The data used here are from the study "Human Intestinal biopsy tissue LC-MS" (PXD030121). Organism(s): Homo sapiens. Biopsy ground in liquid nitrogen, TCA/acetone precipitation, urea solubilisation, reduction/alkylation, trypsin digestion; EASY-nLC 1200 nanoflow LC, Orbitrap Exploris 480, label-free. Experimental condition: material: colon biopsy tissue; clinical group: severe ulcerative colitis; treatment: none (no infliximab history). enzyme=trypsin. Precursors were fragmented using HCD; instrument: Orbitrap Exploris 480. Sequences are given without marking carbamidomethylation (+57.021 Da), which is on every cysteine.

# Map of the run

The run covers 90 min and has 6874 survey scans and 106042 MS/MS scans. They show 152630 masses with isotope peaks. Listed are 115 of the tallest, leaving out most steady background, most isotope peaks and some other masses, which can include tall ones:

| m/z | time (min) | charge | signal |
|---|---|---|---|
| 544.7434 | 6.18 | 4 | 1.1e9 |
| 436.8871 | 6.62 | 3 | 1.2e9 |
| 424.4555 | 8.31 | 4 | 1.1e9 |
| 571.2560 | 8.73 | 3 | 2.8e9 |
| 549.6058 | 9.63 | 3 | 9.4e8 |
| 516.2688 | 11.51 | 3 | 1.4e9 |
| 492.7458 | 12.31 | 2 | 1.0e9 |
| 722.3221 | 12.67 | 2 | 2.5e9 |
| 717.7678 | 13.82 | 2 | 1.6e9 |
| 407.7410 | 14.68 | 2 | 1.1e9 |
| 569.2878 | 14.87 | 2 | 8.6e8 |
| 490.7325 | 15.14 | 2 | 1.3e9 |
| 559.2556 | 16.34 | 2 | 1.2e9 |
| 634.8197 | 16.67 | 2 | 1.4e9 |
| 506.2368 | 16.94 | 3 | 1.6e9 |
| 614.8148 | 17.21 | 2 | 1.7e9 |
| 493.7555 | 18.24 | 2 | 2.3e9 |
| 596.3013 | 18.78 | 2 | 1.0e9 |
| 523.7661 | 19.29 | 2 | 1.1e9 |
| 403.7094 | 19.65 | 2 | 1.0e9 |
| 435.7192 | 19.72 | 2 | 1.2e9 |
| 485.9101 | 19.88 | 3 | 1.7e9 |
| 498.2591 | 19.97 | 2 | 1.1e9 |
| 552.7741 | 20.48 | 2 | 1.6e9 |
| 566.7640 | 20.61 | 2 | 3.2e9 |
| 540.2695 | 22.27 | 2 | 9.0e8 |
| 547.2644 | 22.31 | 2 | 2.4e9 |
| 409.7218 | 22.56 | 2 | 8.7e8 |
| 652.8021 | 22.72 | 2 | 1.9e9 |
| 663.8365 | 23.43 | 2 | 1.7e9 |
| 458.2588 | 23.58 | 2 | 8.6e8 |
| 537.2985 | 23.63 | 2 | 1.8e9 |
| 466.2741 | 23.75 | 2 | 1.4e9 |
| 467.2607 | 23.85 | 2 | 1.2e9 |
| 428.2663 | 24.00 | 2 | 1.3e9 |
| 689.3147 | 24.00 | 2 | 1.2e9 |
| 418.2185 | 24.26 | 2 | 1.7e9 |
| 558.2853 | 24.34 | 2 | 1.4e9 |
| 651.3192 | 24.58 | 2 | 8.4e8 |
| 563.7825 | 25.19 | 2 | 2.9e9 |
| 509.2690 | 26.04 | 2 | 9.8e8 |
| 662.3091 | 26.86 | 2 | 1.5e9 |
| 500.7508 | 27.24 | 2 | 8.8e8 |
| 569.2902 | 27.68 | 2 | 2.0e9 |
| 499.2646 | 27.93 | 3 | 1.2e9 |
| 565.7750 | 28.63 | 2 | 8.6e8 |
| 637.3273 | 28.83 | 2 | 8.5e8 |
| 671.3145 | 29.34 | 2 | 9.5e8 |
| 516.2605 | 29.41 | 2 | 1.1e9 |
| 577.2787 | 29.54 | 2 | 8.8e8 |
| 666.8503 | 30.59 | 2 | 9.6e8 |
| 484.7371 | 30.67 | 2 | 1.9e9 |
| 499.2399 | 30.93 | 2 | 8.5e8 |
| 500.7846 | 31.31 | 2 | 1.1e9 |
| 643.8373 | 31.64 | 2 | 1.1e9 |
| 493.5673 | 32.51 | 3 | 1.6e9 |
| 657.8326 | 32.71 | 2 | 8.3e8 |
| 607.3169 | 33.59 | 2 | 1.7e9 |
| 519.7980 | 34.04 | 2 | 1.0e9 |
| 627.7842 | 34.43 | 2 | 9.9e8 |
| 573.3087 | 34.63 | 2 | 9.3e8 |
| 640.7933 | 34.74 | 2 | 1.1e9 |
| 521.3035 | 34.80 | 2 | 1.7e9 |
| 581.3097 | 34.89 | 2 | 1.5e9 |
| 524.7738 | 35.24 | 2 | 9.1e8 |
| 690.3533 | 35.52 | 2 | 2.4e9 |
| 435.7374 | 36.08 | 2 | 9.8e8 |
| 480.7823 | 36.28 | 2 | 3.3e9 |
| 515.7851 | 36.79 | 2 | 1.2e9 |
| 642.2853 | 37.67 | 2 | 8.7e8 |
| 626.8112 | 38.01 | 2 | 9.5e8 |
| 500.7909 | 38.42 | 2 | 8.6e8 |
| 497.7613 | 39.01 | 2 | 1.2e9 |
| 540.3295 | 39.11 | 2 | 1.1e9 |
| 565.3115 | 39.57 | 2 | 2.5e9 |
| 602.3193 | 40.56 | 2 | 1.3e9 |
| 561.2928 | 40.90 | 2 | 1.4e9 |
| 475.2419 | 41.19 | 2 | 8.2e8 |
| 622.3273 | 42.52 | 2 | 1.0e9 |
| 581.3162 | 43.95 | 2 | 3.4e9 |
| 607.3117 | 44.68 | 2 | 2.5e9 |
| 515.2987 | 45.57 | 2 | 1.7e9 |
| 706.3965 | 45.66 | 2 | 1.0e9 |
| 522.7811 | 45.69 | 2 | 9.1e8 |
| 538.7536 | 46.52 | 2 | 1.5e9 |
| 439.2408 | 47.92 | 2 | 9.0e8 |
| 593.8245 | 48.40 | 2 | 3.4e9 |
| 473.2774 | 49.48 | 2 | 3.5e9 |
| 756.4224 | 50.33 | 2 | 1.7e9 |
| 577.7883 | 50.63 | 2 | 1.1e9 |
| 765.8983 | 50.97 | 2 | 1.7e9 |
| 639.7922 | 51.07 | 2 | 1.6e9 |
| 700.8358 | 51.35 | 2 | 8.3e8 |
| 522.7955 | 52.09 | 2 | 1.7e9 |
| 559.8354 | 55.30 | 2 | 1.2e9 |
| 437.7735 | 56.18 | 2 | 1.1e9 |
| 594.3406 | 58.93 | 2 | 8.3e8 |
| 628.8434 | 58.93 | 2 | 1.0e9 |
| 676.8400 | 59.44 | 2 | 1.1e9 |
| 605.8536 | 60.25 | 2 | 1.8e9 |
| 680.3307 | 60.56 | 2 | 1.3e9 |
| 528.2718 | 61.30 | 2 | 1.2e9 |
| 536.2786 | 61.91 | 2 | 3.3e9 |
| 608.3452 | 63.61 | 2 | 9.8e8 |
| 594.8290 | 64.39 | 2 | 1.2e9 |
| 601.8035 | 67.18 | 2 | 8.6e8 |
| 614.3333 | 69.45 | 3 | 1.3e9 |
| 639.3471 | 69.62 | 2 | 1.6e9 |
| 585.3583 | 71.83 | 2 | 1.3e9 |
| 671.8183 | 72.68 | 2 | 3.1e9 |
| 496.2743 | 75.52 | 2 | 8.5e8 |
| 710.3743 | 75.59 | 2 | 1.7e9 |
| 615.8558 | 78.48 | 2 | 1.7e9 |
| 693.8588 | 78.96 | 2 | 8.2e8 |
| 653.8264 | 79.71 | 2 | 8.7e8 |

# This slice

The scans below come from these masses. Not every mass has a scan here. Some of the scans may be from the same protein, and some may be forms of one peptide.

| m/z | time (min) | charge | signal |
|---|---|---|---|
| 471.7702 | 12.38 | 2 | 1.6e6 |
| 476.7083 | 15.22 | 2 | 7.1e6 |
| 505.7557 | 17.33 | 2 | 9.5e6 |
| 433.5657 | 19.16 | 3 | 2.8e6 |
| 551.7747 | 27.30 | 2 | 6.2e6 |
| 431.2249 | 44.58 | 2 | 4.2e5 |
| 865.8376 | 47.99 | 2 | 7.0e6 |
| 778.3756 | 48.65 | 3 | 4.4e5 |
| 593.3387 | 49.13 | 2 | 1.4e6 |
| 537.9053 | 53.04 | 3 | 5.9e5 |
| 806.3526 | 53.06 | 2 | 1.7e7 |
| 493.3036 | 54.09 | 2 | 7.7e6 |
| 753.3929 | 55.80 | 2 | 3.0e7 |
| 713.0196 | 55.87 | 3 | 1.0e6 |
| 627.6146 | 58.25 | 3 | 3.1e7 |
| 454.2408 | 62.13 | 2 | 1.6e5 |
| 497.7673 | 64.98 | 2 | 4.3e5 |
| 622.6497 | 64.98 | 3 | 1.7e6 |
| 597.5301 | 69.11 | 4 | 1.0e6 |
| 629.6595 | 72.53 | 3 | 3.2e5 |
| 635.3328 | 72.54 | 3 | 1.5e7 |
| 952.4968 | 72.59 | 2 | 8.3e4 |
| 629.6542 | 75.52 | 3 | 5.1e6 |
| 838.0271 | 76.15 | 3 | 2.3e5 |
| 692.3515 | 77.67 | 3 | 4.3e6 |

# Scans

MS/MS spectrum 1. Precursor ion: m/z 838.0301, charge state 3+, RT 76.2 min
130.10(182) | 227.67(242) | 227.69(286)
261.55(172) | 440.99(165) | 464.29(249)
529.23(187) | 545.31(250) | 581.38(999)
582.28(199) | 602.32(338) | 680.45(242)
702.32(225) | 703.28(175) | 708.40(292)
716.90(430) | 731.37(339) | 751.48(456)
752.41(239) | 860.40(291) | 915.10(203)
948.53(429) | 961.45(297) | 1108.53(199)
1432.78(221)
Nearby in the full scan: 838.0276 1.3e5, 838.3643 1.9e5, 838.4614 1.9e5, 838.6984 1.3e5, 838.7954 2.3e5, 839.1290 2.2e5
Marked peaks: 545.31 = y5; 602.32 = y6 +G; 731.37 = y7 +E; 860.40 = y8 +E; 961.45 = y9 +T; 1108.53 = y10 +F; 702.32 = b6
Putative peptide: DTGEWLGAWNNCFTEEGPSSVR
Posterior probability: 90%
Protein: NHL repeat-containing protein 3 (NHLRC3, Q5JS37)

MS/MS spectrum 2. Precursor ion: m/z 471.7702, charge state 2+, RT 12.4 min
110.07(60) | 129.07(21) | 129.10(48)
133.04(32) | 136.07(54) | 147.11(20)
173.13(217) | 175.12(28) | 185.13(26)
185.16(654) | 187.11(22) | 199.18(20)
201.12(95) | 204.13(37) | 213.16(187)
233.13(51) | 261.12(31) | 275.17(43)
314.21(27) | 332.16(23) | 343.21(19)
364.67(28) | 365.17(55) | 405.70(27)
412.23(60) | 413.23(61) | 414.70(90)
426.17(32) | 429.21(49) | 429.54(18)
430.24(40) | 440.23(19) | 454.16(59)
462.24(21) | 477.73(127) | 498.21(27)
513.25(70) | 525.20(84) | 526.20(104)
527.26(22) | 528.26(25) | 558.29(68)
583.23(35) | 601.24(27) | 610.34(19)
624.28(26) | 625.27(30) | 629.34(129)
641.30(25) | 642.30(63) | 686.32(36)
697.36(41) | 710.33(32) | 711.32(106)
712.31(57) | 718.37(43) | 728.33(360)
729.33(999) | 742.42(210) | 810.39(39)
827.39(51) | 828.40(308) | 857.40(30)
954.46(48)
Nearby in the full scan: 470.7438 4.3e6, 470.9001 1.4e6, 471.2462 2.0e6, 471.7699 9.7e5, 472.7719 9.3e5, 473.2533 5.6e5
Marked peaks: 175.12 = y1 +R; 343.21 = y3 +AP; 430.24 = y4 +S; 558.29 = y5 +Q; 629.34 = y6 +A; 742.42 = y7 +L; 201.12 = b2 +TV; 314.21 = b3 +L; 412.23 = y4-18; 173.13 = a2
Putative peptide: TVLAQSAPR
Posterior probability: 99%
Protein: Latent-transforming growth factor beta-binding protein 4 (LTBP4, Q8N2S1)

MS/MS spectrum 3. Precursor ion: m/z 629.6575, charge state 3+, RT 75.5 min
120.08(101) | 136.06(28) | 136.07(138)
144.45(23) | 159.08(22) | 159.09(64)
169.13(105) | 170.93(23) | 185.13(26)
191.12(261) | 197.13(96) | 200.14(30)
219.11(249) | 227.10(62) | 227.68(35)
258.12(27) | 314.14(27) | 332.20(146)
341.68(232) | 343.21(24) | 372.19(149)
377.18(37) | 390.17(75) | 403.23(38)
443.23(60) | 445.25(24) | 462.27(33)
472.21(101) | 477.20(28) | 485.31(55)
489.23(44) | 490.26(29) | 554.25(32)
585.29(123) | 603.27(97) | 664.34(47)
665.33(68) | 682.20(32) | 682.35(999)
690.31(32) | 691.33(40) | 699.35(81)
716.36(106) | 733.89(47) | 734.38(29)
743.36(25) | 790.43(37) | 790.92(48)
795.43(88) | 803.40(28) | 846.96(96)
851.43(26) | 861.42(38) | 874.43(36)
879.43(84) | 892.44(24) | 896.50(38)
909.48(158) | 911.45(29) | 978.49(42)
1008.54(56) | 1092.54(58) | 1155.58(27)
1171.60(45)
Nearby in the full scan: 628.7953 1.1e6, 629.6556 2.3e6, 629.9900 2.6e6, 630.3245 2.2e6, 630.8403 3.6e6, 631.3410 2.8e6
Marked peaks: 472.21 = y5; 585.29 = y6 +I; 682.35 = y7 +P; 341.68 = y7^2; 795.43 = y8 +L; 909.48 = y9 +N; 1008.54 = y10 +V; 1171.60 = y11 +Y; 699.35 = y13^2 +PE; 219.11 = b2 +AF; 332.20 = b3 +L; 403.23 = b4 +A; 490.26 = b5 +S; 716.36 = b7 +PE; 879.43 = b8 +Y; 978.49 = b9 +V; 1092.54 = b10 +N; 665.33 = y7-17; 892.44 = y9-17; 861.42 = b8-18; 191.12 = a2; 851.43 = a8; 159.08 = int(AS); 185.13 = int(LA); 227.10 = int(PE); 314.14 = int(SPE); 377.18 = int(YVN); 390.17 = int(PEY); 477.20 = int(SPEY); 489.23 = int(PEYV); 603.27 = int(PEYVN); 120.08 = F immonium; 136.07 = Y immonium
Putative peptide: AFLASPEYVNLPIN[-17.0265]GNGK
Posterior probability: 35%
Lower-ranked matches: AFLASPEYVNLPINGN[-17.0265]GK 35%
The doubt is over which residue is modified.
Protein: Glutathione S-transferase P (GSTP1, P09211), if the peptide is right

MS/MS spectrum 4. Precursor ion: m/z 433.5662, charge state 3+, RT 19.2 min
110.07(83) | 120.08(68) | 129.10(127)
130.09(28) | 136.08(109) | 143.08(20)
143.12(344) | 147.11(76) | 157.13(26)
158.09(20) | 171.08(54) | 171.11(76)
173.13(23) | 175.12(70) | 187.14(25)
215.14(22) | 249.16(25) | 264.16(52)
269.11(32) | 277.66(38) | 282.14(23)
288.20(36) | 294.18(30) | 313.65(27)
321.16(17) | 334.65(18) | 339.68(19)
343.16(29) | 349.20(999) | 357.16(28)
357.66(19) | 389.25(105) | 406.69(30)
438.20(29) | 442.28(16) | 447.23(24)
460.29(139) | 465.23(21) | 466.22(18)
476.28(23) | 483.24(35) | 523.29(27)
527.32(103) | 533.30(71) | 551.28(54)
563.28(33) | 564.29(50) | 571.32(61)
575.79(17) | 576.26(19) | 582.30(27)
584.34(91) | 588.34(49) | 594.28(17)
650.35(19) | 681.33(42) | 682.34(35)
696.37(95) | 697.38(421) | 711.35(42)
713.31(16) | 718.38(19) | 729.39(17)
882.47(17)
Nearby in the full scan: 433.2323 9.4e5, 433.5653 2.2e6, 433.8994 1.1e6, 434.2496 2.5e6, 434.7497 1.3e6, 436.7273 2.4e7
Marked peaks: 175.12 = y1 +R; 288.20 = y2 +L; 389.25 = y3 +T; 460.29 = y4 +A; 588.34 = y5 +Q; 483.24 = b4; 582.30 = b5 +V; 711.35 = b6 +E; 158.09 = y1-17; 442.28 = y4-18; 571.32 = y5-17; 465.23 = b4-18; 564.29 = b5-18; 110.07 = H immonium
Putative peptide: LMHTVEQATLR
Posterior probability: 99%
Protein: Adhesion G protein-coupled receptor L4 (ADGRL4, Q9HBW9)

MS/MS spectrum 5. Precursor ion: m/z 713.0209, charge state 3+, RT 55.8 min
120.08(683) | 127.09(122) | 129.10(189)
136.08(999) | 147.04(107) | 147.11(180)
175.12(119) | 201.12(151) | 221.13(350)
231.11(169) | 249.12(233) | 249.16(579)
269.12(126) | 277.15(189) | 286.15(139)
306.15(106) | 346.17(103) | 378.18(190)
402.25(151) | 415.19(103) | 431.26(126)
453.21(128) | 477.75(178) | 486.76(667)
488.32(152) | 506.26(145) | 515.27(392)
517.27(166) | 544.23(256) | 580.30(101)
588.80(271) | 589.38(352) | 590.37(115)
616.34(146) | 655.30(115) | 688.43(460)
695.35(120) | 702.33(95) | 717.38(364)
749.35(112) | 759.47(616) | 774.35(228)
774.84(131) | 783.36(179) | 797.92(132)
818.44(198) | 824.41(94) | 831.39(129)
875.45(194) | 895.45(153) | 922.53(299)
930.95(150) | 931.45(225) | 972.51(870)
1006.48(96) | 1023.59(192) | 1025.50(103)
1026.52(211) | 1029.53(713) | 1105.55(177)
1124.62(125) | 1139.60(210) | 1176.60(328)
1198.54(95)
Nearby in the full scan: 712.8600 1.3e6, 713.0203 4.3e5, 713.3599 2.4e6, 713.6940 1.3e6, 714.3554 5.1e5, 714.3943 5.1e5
Marked peaks: 147.11 = y1 +K; 824.41 = y7; 895.45 = y8 +A; 774.35 = y13^2; 930.95 = y16^2 +SLI; 277.15 = b2 +YI; 129.10 = y1-18; 506.26 = y4-18; 1006.48 = y9-18; 346.17 = b3-18; 818.44 = b7-18; 249.16 = a2; 136.08 = Y immonium; 931.45 = y16^2 iso1
Putative peptide: YISLIYT[-18.0106]NYEAGKDDYVK
Posterior probability: 15%
Lower-ranked matches: YIS[-18.0106]LIYTNYEAGKDDYVK 15%; YISLIYTNYE[-18.0106]AGKDDYVK 5%
The doubt is over which residue is modified.
Protein: Glutathione S-transferase P (GSTP1, P09211), if the peptide is right

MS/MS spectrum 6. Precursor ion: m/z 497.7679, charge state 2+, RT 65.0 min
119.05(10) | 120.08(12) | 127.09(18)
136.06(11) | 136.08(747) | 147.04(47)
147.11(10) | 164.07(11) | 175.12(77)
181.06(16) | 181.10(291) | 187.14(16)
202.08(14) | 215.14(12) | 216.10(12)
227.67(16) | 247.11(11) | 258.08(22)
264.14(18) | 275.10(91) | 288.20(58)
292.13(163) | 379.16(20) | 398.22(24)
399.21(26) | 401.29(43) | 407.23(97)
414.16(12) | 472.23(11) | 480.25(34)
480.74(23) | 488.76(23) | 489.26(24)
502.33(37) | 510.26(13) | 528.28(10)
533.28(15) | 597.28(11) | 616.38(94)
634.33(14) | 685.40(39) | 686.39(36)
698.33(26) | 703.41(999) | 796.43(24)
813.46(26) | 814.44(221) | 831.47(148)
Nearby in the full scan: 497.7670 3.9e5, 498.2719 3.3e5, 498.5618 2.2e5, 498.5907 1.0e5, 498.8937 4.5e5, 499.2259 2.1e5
Marked peaks: 175.12 = y1 +R; 288.20 = y2 +L; 401.29 = y3 +I; 502.33 = y4 +T; 616.38 = y5 +N; 703.41 = y6 +S; 831.47 = y7 +Q; 292.13 = b2 +YQ; 379.16 = b3 +S; 685.40 = y6-18; 686.39 = y6-17; 813.46 = y7-18; 814.44 = y7-17; 407.23 = y7-18^2; 275.10 = b2-17; 264.14 = a2; 488.76 = precursor-18^2; 489.26 = precursor-17^2; 187.14 = int(TI-28); 215.14 = int(TI); 216.10 = int(QS); 136.08 = Y immonium
Putative peptide: YQSNTILR
Posterior probability: 99%
Protein: Glutathione S-transferase P (GSTP1, P09211)

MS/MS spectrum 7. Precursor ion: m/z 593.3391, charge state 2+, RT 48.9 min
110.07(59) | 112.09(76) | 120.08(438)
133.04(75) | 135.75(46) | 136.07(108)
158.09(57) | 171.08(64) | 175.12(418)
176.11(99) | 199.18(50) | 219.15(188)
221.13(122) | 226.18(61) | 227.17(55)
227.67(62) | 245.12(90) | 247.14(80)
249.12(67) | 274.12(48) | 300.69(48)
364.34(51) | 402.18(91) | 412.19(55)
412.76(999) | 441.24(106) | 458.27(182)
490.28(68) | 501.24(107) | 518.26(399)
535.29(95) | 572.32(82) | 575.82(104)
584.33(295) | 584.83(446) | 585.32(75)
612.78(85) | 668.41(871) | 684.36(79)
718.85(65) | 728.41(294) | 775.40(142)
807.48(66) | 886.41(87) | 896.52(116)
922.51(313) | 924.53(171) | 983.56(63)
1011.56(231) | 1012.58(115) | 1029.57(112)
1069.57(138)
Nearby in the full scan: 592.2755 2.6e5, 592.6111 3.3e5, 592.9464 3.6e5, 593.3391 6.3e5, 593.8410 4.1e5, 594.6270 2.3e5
Marked peaks: 175.12 = y1 +R; 458.27 = y4 +PVS; 668.41 = y6 +PL; 412.76 = y7^2 +R; 247.14 = b2 +VF; 518.26 = b4 +DR; 728.41 = b6 +PL; 924.53 = b8 +PV; 1011.56 = b9 +S; 158.09 = y1-17; 245.12 = y2-17; 441.24 = y4-17; 807.48 = y7-17; 922.51 = y8-17; 1069.57 = y9-17; 535.29 = y9-17^2; 501.24 = b4-17; 219.15 = a2; 490.28 = a4; 983.56 = a9; 584.33 = precursor-18^2; 584.83 = precursor-17^2; 112.09 = R-17 immonium; 120.08 = F immonium
Putative peptide: VFDRPLPVSR
Posterior probability: 99%
Protein: Proteasome subunit alpha type-1 (PSMA1, P25786)

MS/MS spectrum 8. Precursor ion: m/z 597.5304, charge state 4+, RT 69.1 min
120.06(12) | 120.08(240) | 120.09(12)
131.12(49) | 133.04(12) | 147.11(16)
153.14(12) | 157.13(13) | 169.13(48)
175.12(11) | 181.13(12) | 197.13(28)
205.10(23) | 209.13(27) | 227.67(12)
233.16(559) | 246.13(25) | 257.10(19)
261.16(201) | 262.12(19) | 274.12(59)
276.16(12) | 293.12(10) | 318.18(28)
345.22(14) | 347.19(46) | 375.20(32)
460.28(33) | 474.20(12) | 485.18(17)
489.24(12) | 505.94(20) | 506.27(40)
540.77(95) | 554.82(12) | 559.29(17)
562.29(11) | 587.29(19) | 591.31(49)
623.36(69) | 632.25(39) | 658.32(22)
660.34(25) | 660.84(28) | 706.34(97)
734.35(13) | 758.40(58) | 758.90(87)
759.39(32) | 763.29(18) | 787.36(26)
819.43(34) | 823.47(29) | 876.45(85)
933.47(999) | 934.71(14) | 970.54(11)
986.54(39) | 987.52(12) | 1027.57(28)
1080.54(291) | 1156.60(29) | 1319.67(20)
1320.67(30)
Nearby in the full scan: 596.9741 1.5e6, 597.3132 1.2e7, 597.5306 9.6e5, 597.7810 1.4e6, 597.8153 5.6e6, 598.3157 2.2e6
Marked peaks: 175.12 = y1 +R; 345.22 = y3 +GL; 554.82 = y9^2; 485.18 = b4; 632.25 = b5 +F; 763.29 = b6 +M; 120.08 = F immonium; 133.04 = C(cam) immonium
Putative peptide: HMSEFMECNLNELVK[+43.0058]HGLR
Posterior probability: 25%
Protein: Proteasome subunit alpha type-1 (PSMA1, P25786), if the peptide is right

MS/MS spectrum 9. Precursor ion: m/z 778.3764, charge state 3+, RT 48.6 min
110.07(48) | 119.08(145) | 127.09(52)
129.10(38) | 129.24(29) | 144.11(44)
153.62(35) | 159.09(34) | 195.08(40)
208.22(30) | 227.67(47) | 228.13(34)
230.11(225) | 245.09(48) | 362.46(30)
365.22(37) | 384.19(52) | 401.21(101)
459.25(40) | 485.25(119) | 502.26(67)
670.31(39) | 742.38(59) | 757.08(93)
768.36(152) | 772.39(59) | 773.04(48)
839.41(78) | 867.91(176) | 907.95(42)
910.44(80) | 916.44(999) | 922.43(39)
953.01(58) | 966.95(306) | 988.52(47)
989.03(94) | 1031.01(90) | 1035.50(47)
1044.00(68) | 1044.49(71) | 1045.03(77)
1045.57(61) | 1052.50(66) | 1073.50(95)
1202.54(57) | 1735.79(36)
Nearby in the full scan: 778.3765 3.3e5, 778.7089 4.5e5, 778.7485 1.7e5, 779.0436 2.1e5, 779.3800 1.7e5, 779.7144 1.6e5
Marked peaks: 485.25 = y3 +YFR; 768.36 = y6 +PAD; 839.41 = y7 +A; 910.44 = y8 +A; 1073.50 = y9 +Y; 1202.54 = y10 +E; 670.31 = y11^2 +H; 867.91 = y15^2; 916.44 = y16^2 +P; 966.95 = y17^2 +T; 1052.50 = y18^2 +K[+43.0058]; 230.11 = b2 +TQ; 401.21 = b3 +K[+43.0058]; 502.26 = b4 +T; 907.95 = y16-17^2; 1044.00 = y18-17^2; 384.19 = b3-17; 772.39 = precursor-18^3; 365.22 = int(PPGL); 110.07 = H immonium
Putative peptide: TQK[+43.0058]TPPGLQHEYAAPADYFR
Posterior probability: 90%
Protein: Nucleoporin p58/p45 (NUP58, Q9BVL2)

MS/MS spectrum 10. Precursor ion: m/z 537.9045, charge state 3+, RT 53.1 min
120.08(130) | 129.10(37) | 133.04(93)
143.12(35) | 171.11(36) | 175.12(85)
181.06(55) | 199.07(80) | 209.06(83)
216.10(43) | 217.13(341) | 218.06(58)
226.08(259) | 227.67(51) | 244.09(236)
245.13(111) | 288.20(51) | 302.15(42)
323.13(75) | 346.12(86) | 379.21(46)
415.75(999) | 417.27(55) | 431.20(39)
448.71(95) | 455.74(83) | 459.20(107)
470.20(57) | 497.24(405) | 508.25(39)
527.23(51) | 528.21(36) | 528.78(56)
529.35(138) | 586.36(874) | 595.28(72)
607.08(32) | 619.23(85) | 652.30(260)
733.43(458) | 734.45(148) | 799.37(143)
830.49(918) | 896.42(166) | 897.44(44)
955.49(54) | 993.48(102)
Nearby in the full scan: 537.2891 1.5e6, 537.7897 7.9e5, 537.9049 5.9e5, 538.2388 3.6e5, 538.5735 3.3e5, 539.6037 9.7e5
Marked peaks: 175.12 = y1 +R; 379.21 = y3 +GF; 508.25 = y4 +E; 595.28 = y5 +S; 652.30 = y6 +G; 799.37 = y7 +F; 896.42 = y8 +P; 448.71 = y8^2; 993.48 = y9 +P; 497.24 = y9^2; 218.06 = b2 +GC; 346.12 = b3 +Q; 459.20 = b4 +L; 619.23 = b5 +C; 431.20 = a4; 302.15 = int(PFG); 120.08 = F immonium; 133.04 = C(cam) immonium
Putative peptide: GCQLCPPFGSEGFR
Posterior probability: 99%
Protein: Latent-transforming growth factor beta-binding protein 4 (LTBP4, Q8N2S1)
Probable co-eluting peptide: ENPFGIQIR (2+), giving 244.09 = b2; 288.20 = y2; 529.35 = y4; 586.36 = y5; 733.43 = y6; 830.49 = y7

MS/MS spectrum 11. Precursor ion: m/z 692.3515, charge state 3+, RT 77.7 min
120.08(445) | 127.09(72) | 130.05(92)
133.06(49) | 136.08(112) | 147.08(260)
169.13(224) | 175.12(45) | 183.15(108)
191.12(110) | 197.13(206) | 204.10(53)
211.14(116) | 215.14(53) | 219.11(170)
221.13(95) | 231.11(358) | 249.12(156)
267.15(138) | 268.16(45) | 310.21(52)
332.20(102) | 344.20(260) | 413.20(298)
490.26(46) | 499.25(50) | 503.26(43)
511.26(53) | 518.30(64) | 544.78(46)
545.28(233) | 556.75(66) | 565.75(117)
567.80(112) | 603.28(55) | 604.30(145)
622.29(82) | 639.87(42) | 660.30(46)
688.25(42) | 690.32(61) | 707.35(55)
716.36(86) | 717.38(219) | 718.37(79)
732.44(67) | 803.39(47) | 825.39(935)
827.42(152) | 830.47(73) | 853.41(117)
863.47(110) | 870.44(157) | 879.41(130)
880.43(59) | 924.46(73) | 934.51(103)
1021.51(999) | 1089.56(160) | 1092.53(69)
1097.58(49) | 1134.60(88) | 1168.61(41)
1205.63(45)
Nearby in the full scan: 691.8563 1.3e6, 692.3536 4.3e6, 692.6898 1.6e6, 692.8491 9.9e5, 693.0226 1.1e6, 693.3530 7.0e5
Marked peaks: 147.08 = y1 +Q; 660.30 = y6; 870.44 = y8 +PI; 1097.58 = y10 +NL; 219.11 = b2 +AF; 332.20 = b3 +L; 490.26 = b5 +AS; 716.36 = b7 +PE; 879.41 = b8 +Y; 1092.53 = b10 +VN; 1205.63 = b11 +L; 130.05 = y1-17; 853.41 = y8-17; 191.12 = a2; 120.08 = F immonium; 136.08 = Y immonium
Putative peptide: AFLASPEYVNLPINGNGK[+43.0058]Q
Posterior probability: 85%
Protein: Glutathione S-transferase P (GSTP1, P09211)

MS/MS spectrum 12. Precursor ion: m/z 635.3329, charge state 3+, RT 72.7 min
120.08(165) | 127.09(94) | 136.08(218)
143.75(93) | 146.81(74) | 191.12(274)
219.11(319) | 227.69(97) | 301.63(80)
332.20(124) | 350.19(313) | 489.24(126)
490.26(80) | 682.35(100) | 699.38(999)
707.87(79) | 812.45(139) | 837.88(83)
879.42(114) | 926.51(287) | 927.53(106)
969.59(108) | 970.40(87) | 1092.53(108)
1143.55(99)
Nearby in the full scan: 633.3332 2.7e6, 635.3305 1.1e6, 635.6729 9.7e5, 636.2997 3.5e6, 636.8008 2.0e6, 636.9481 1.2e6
Relative to scan 11, this peptide measures about 171.06 Da lighter. The peaks in common include that scan's b2, b3, b5, b8 and b10. Shifted by that mass: scan 11's y6 to 489.24 (y5 here), y8 to 699.38 (y7 here), y10 to 926.51 (y9 here).
Marked peaks: 489.24 = y5; 699.38 = y7 +PI; 350.19 = y7^2; 812.45 = y8 +L; 926.51 = y9 +N; 707.87 = y13^2; 219.11 = b2 +AF; 332.20 = b3 +L; 490.26 = b5 +AS; 879.42 = b8 +PEY; 1092.53 = b10 +VN; 682.35 = y7-17; 191.12 = a2; 120.08 = F immonium; 136.08 = Y immonium
Putative peptide: AFLASPEYVNLPINGNGK
Posterior probability: 90%
Protein: Glutathione S-transferase P (GSTP1, P09211)

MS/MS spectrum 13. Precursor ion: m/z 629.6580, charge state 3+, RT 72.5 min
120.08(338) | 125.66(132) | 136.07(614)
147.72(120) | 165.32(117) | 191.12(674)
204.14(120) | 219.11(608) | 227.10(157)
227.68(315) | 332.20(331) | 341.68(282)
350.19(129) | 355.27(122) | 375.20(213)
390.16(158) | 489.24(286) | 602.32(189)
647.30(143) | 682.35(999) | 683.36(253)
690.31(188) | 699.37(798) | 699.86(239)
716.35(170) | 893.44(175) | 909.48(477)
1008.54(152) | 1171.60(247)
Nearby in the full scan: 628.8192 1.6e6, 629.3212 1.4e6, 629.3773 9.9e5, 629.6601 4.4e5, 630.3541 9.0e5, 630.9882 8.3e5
Against scan 12, this peptide measures about 17.02 Da lighter. The peaks in common include scan 12's b2, b3, y5, y7 and y7^2. Moved by the same mass: scan 12's y9 to 909.48.
Marked peaks: 204.14 = y2 +GK; 375.20 = y4 +GN; 489.24 = y5 +N; 602.32 = y6 +I; 699.37 = y7 +P; 350.19 = y7^2; 909.48 = y9 +N[-17.0265]L; 1008.54 = y10 +V; 1171.60 = y11 +Y; 219.11 = b2 +AF; 332.20 = b3 +L; 716.35 = b7; 682.35 = y7-17; 341.68 = y7-17^2; 191.12 = a2; 227.10 = int(PE); 390.16 = int(PEY); 120.08 = F immonium; 136.07 = Y immonium
Putative peptide: AFLASPEYVN[-17.0265]LPINGNGK
Posterior probability: 70%
Protein: Glutathione S-transferase P (GSTP1, P09211), if the peptide is right

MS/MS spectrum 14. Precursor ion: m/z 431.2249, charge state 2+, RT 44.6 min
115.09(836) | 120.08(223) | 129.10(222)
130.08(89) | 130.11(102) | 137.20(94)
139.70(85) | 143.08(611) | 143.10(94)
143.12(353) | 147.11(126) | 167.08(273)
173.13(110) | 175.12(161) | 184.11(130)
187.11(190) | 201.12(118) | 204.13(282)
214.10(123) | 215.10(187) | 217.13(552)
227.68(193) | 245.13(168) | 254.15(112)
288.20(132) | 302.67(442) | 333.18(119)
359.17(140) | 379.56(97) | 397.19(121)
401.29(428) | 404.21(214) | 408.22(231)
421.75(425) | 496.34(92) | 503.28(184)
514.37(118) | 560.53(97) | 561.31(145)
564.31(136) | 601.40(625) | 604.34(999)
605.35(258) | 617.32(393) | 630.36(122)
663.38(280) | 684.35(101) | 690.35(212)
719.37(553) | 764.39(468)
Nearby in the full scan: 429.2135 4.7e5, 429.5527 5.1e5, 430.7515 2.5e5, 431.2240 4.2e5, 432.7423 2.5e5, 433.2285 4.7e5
Marked peaks: 147.11 = y1 +K; 204.13 = y2 +G; 333.18 = y3 +E; 404.21 = y4 +A; 503.28 = y5 +V; 617.32 = y6 +N; 764.39 = y7 +F; 245.13 = b2 +PF; 359.17 = b3 +N; 129.10 = y1-18; 130.08 = y1-17; 187.11 = y2-17; 217.13 = a2; 120.08 = F immonium
Putative peptide: PFNVAEGK
Posterior probability: 99%
Protein: Cell adhesion molecule CEACAM5 (CEACAM5, P06731) (or a close relative)

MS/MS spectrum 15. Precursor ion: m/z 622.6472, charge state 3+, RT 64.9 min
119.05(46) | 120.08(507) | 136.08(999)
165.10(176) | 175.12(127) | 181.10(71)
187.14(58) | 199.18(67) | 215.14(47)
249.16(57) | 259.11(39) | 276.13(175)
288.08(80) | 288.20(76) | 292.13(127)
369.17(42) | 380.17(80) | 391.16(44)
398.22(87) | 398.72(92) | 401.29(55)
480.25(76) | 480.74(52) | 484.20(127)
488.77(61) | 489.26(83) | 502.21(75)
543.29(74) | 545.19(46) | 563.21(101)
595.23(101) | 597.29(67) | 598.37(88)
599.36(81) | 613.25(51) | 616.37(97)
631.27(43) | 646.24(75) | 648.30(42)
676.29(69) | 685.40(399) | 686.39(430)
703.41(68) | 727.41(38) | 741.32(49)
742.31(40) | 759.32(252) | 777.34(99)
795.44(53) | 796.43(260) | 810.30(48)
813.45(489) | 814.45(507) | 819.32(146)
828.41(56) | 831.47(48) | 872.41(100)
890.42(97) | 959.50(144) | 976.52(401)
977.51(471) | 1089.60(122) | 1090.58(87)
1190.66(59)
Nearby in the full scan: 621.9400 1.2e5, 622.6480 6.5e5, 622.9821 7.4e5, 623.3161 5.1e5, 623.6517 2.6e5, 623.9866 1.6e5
Marked peaks: nothing assigned
Putative peptide: not identified

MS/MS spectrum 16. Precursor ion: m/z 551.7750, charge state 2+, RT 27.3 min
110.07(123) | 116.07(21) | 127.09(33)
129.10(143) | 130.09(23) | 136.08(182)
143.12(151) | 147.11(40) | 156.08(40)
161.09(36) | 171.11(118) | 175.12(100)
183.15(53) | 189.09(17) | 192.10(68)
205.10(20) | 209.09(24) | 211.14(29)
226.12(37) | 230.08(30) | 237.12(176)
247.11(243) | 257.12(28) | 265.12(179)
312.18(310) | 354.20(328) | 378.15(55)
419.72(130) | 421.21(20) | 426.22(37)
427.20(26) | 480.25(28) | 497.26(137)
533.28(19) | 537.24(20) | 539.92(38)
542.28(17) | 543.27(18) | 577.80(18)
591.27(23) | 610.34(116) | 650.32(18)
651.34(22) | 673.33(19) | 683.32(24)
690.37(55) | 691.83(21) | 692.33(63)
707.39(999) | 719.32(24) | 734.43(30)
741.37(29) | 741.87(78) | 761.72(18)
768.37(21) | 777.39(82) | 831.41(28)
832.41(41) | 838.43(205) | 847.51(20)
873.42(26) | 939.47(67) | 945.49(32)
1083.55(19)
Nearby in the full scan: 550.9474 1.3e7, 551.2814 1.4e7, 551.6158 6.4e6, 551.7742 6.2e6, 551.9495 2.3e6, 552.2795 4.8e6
Marked peaks: 175.12 = y1 +R; 312.18 = y2 +H; 426.22 = y3 +N; 497.26 = y4 +A; 610.34 = y5 +L; 707.39 = y6 +P; 354.20 = y6^2; 838.43 = y7 +M; 419.72 = y7^2; 939.47 = y8 +T; 265.12 = b2 +YT; 690.37 = y6-17; 247.11 = b2-18; 378.15 = b3-18; 237.12 = a2; 543.27 = precursor-17^2; 183.15 = int(PL-28); 211.14 = int(PL); 533.28 = int(PLANH); 110.07 = H immonium; 136.08 = Y immonium
Putative peptide: YTMPLANHR
Posterior probability: 99%
Protein: Latent-transforming growth factor beta-binding protein 4 (LTBP4, Q8N2S1)

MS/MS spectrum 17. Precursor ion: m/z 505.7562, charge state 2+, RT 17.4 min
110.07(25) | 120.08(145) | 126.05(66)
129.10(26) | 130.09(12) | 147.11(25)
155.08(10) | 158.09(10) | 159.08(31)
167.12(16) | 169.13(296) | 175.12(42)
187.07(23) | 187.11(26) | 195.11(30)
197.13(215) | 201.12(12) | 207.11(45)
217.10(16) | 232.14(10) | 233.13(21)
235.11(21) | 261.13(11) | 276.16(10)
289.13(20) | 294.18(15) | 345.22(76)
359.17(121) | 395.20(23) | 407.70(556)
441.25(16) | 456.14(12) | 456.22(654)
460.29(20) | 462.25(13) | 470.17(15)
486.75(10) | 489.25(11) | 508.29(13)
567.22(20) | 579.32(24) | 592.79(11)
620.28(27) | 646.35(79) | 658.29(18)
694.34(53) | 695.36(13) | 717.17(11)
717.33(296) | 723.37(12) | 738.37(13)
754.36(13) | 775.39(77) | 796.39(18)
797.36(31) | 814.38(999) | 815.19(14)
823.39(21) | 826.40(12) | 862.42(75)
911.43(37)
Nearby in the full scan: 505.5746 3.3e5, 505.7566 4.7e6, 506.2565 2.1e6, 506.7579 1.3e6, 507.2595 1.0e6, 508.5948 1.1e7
Marked peaks: 175.12 = y1 +R; 232.14 = y2 +G; 345.22 = y3 +L; 620.28 = y5 +CD; 717.33 = y6 +P; 359.17 = y6^2; 814.38 = y7 +P; 407.70 = y7^2; 911.43 = y8 +P; 456.22 = y8^2; 197.13 = b2 +VP; 294.18 = b3 +P; 158.09 = y1-17; 797.36 = y7-17; 169.13 = a2; 167.12 = int(PP-28); 195.11 = int(PP); 470.17 = int(PPCD); 567.22 = int(PPPCD)
Putative peptide: VPPPCDLGR
Posterior probability: 99%
Protein: Latent-transforming growth factor beta-binding protein 4 (LTBP4, Q8N2S1)
Probable co-eluting peptide: DAEDAIYGR (2+), giving 187.07 = b2; 395.20 = y3; 508.29 = y4; 579.32 = y5; 823.39 = y7

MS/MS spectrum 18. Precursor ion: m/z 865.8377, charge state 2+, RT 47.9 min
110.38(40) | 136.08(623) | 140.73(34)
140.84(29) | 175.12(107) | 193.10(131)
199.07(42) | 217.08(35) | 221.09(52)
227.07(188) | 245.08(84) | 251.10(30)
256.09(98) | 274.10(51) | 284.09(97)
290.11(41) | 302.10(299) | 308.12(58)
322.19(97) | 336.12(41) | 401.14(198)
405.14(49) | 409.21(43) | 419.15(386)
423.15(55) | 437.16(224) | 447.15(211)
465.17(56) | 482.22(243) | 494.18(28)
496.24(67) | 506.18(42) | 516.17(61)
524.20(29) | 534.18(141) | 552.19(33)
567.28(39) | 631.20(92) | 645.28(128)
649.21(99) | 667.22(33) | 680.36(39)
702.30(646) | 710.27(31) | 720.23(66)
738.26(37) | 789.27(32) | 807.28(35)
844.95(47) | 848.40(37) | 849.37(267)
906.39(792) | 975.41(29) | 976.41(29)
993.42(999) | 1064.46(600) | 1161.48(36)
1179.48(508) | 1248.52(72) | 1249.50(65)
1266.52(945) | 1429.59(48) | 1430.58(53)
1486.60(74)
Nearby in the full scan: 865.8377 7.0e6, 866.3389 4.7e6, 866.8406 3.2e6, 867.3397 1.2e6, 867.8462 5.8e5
Marked peaks: 175.12 = y1 +R; 322.19 = y2 +F; 482.22 = y3 +C; 645.28 = y4 +Y; 702.30 = y5 +G; 849.37 = y6 +F; 906.39 = y7 +G; 993.42 = y8 +S; 1064.46 = y9 +A; 1179.48 = y10 +D; 1266.52 = y11 +S; 1429.59 = y12 +Y; 1486.60 = y13 +G; 245.08 = b2 +ED; 302.10 = b3 +G; 552.19 = b5 +YS; 667.22 = b6 +D; 738.26 = b7 +A; 975.41 = y8-18; 1161.48 = y10-18; 1248.52 = y11-18; 1249.50 = y11-17; 227.07 = b2-18; 284.09 = b3-18; 447.15 = b4-18; 534.18 = b5-18; 649.21 = b6-18; 807.28 = b8-18; 217.08 = a2; 274.10 = a3; 524.20 = a5; 193.10 = int(GY-28); 221.09 = int(GY); 251.10 = int(YS); 290.11 = int(GYS-18); 308.12 = int(GYS); 336.12 = int(DGY); 423.15 = int(DGYS); 437.16 = int(YSDA); 136.08 = Y immonium; 1430.58 = y12 iso1
Putative peptide: EDGYSDASGFGYCFR
Posterior probability: 99%
Protein: Latent-transforming growth factor beta-binding protein 4 (LTBP4, Q8N2S1)

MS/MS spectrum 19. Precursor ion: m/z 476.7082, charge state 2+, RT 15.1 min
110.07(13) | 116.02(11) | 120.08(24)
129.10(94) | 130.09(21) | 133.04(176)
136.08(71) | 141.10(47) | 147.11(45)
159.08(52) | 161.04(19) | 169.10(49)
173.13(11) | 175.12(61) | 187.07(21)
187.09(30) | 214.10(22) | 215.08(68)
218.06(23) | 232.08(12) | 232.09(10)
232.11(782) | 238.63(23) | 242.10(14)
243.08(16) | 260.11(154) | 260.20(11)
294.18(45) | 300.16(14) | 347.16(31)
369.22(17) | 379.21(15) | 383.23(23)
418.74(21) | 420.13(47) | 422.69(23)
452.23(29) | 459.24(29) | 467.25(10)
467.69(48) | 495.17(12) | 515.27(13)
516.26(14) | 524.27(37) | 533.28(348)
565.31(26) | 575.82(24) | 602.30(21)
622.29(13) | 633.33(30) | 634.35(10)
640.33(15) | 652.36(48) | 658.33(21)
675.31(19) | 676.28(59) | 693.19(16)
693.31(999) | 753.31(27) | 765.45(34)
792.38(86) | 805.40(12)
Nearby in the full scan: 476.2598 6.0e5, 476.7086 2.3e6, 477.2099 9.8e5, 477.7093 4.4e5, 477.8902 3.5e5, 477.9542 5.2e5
Marked peaks: 175.12 = y1 +R; 379.21 = y3 +GF; 238.63 = y4^2 +P; 533.28 = y5 +G; 693.31 = y6 +C; 347.16 = y6^2; 792.38 = y7 +V; 260.11 = b2 +CV; 420.13 = b3 +C; 516.26 = y5-17; 676.28 = y6-17; 242.10 = b2-18; 133.04 = a1; 232.11 = a2; 218.06 = int(CG); 120.08 = F immonium
Putative peptide: CVCGPGFR
Posterior probability: 99%
Protein: Latent-transforming growth factor beta-binding protein 4 (LTBP4, Q8N2S1)
Probable co-eluting peptide: DALKTEFK (2+), giving 147.11 = y1; 187.07 = b2; 294.18 = y2; 300.16 = b3; 524.27 = y4; 652.36 = y5; 658.33 = b6; 765.45 = y6; 805.40 = b7

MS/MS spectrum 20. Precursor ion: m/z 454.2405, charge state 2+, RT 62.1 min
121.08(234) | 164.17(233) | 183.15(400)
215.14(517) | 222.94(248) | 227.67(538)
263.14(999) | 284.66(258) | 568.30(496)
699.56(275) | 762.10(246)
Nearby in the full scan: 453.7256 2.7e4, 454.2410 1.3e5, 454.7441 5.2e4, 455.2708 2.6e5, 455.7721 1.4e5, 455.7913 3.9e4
Marked peaks: 263.14 = y2 +PF; 215.14 = b2 +LT
Putative peptide: LTIESTPF
Posterior probability: 50%
Protein: Cell adhesion molecule CEACAM5 (CEACAM5, P06731) (or a close relative), if the peptide is right

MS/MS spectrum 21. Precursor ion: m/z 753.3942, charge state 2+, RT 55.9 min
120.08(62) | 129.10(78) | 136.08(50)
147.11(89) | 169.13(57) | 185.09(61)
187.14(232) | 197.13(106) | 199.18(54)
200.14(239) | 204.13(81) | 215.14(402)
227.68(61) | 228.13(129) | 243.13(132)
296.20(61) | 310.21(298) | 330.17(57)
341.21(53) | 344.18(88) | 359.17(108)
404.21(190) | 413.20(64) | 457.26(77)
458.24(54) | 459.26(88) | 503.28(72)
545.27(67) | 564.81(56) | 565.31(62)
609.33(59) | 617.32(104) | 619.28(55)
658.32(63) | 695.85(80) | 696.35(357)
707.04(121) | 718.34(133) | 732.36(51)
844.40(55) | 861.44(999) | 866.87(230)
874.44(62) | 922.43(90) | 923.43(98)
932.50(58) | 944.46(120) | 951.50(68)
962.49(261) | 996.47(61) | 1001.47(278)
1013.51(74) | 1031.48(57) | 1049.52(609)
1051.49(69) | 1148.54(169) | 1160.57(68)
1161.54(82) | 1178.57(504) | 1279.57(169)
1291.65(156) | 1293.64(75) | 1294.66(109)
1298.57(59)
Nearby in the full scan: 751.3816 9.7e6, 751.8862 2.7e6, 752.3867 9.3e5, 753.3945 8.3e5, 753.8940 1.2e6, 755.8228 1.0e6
Against scan 14, this peptide measures about 644.34 Da heavier. Shared peaks include scan 14's y1, y2, y4, y5 and y6.
Marked peaks: 147.11 = y1 +K; 204.13 = y2 +G; 404.21 = y4 +AE; 503.28 = y5 +V; 617.32 = y6 +N; 861.44 = y8 +PF; 962.49 = y9 +T; 1049.52 = y10 +S; 1178.57 = y11 +E; 1291.65 = y12 +I; 215.14 = b2 +LT; 457.26 = b4 +IE; 129.10 = y1-18; 1161.54 = y11-17; 197.13 = b2-18; 310.21 = b3-18; 187.14 = a2; 243.13 = int(IE); 330.17 = int(IES); 344.18 = int(TIE); 359.17 = int(PFN); 458.24 = int(PFNV); 658.32 = int(PFNVAE); 120.08 = F immonium
Putative peptide: LTIESTPFNVAEGK
Posterior probability: 99%
Protein: Cell adhesion molecule CEACAM5 (CEACAM5, P06731) (or a close relative)

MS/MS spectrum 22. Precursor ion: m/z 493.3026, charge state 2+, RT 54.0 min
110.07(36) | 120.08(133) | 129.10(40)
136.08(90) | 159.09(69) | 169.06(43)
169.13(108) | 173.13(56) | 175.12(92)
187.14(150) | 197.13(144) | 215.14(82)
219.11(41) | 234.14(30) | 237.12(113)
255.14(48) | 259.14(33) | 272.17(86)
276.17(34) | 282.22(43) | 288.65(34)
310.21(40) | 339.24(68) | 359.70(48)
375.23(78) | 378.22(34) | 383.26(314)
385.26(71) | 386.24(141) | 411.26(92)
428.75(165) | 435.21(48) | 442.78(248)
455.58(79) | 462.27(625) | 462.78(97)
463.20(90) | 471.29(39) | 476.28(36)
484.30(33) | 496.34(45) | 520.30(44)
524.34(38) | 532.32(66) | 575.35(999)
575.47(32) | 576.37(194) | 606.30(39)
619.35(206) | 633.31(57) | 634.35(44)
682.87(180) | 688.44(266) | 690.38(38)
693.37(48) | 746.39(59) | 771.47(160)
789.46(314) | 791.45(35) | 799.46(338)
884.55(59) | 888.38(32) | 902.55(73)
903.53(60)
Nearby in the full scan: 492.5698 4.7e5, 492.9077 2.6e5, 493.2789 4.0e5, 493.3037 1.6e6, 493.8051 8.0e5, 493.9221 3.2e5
Marked peaks: 175.12 = y1 +R; 276.17 = y2 +T; 375.23 = y3 +V; 462.27 = y4 +S; 575.35 = y5 +L; 688.44 = y6 +L; 771.47 = y7 +T[-18.0106]; 386.24 = y7^2; 884.55 = y8 +L; 442.78 = y8^2; 215.14 = b2 +TL; 411.26 = b4 +T[-18.0106]L; 524.34 = b5 +L; 259.14 = y2-17; 197.13 = b2-18; 187.14 = a2; 383.26 = a4; 496.34 = a5; 484.30 = precursor-18^2; 310.21 = int(LT[-18.0106]L)
Putative peptide: TLT[-18.0106]LLSVTR
Posterior probability: 90%
Protein: Cell adhesion molecule CEACAM5 (CEACAM5, P06731) (or a close relative)

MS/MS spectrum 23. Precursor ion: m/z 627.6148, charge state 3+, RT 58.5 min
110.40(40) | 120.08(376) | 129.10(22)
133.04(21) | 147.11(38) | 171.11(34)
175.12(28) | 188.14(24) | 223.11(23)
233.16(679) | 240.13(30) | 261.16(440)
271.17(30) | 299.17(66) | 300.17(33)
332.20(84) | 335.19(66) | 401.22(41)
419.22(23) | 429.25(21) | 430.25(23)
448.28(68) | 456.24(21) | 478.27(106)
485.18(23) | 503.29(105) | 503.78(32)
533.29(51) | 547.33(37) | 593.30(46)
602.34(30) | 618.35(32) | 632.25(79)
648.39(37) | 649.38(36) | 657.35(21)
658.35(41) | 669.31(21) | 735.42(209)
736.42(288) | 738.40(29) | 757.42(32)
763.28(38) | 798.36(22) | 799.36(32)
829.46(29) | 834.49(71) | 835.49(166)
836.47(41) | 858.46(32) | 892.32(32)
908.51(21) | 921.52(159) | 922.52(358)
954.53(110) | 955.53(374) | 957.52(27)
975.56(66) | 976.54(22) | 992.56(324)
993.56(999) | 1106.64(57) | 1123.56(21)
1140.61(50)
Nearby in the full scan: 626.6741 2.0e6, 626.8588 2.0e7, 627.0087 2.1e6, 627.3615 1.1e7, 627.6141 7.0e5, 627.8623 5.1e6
Marked peaks: 147.11 = y1 +K; 602.34 = y5; 829.46 = y7 +NL; 485.18 = b4; 632.25 = b5 +F; 763.28 = b6 +M; 892.32 = b7 +E; 129.10 = y1-18; 798.36 = y13-17^2; 120.08 = F immonium; 133.04 = C(cam) immonium
Putative peptide: HMSEFMECNLNELVK
Posterior probability: 90%
Protein: Proteasome subunit alpha type-1 (PSMA1, P25786)
Probable co-eluting peptide: FLASVSTVLTSK (2+), giving 261.16 = b2; 332.20 = b3; 335.19 = y3; 419.22 = b4; 448.28 = y4; 648.39 = y6; 735.42 = y7; 834.49 = y8; 921.52 = y9; 992.56 = y10

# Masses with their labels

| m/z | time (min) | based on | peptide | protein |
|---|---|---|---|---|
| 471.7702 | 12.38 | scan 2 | TVLAQSAPR | LTBP4 |
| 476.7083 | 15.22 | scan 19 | CVCGPGFR | LTBP4 |
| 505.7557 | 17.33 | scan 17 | VPPPCDLGR | LTBP4 |
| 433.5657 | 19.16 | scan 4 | LMHTVEQATLR | ADGRL4 |
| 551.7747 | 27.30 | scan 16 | YTMPLANHR | LTBP4 |
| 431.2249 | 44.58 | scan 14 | PFNVAEGK | CEACAM5 (or a close relative) |
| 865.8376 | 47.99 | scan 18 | EDGYSDASGFGYCFR | LTBP4 |
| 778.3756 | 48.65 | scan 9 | TQK[+43.0058]TPPGLQHEYAAPADYFR | NUP58 |
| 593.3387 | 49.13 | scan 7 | VFDRPLPVSR | PSMA1 |
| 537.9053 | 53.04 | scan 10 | GCQLCPPFGSEGFR | LTBP4 |
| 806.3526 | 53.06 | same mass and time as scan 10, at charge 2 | GCQLCPPFGSEGFR | LTBP4 |
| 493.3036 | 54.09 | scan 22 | TLT[-18.0106]LLSVTR | CEACAM5 (or a close relative) |
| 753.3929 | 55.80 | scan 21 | LTIESTPFNVAEGK | CEACAM5 (or a close relative) |
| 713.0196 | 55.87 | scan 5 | YISLIYT[-18.0106]NYEAGKDDYVK (only a guess) | GSTP1, if the peptide is right |
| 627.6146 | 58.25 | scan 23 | HMSEFMECNLNELVK | PSMA1 |
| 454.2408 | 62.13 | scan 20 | LTIESTPF (uncertain) | CEACAM5 (or a close relative), if the peptide is right |
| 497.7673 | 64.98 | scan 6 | YQSNTILR | GSTP1 |
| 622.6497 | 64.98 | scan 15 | unlabelled | - |
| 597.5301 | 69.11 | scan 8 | HMSEFMECNLNELVK[+43.0058]HGLR (only a guess) | PSMA1, if the peptide is right |
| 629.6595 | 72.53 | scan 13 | AFLASPEYVN[-17.0265]LPINGNGK (uncertain) | GSTP1, if the peptide is right |
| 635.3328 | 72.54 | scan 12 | AFLASPEYVNLPINGNGK | GSTP1 |
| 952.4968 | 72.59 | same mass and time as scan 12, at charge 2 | AFLASPEYVNLPINGNGK | GSTP1 |
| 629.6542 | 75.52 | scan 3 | AFLASPEYVNLPIN[-17.0265]GNGK (only a guess) | GSTP1, if the peptide is right |
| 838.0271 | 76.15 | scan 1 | DTGEWLGAWNNCFTEEGPSSVR | NHLRC3 |
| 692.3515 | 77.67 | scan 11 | AFLASPEYVNLPINGNGK[+43.0058]Q | GSTP1 |

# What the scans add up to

- Scans 2, 10, 16, 17, 18 and 19: 6 peptides of Latent-transforming growth factor beta-binding protein 4 (LTBP4, Q8N2S1). These scans cover residues 202-210, 268-291, 443-456, 612-619 and 636-644 of its 1624 residues.
- Scans 6, 11 and 12: 3 peptides of Glutathione S-transferase P (GSTP1, P09211). These scans cover residues 64-71 and 192-210 of its 210 residues. Scans 3, 5 and 13 may belong here too.
- Scans 7 and 23: 2 peptides of Proteasome subunit alpha type-1 (PSMA1, P25786). These scans cover residues 98-107 and 175-189 of its 263 residues. Scan 8 may belong here too.
- Scans 14, 21 and 22: 3 peptides of Cell adhesion molecule CEACAM5 (CEACAM5, P06731). These scans cover residues 36-49 and 377-385 of its 702 residues. Each could also come from a close relative. Scan 20 may belong here too.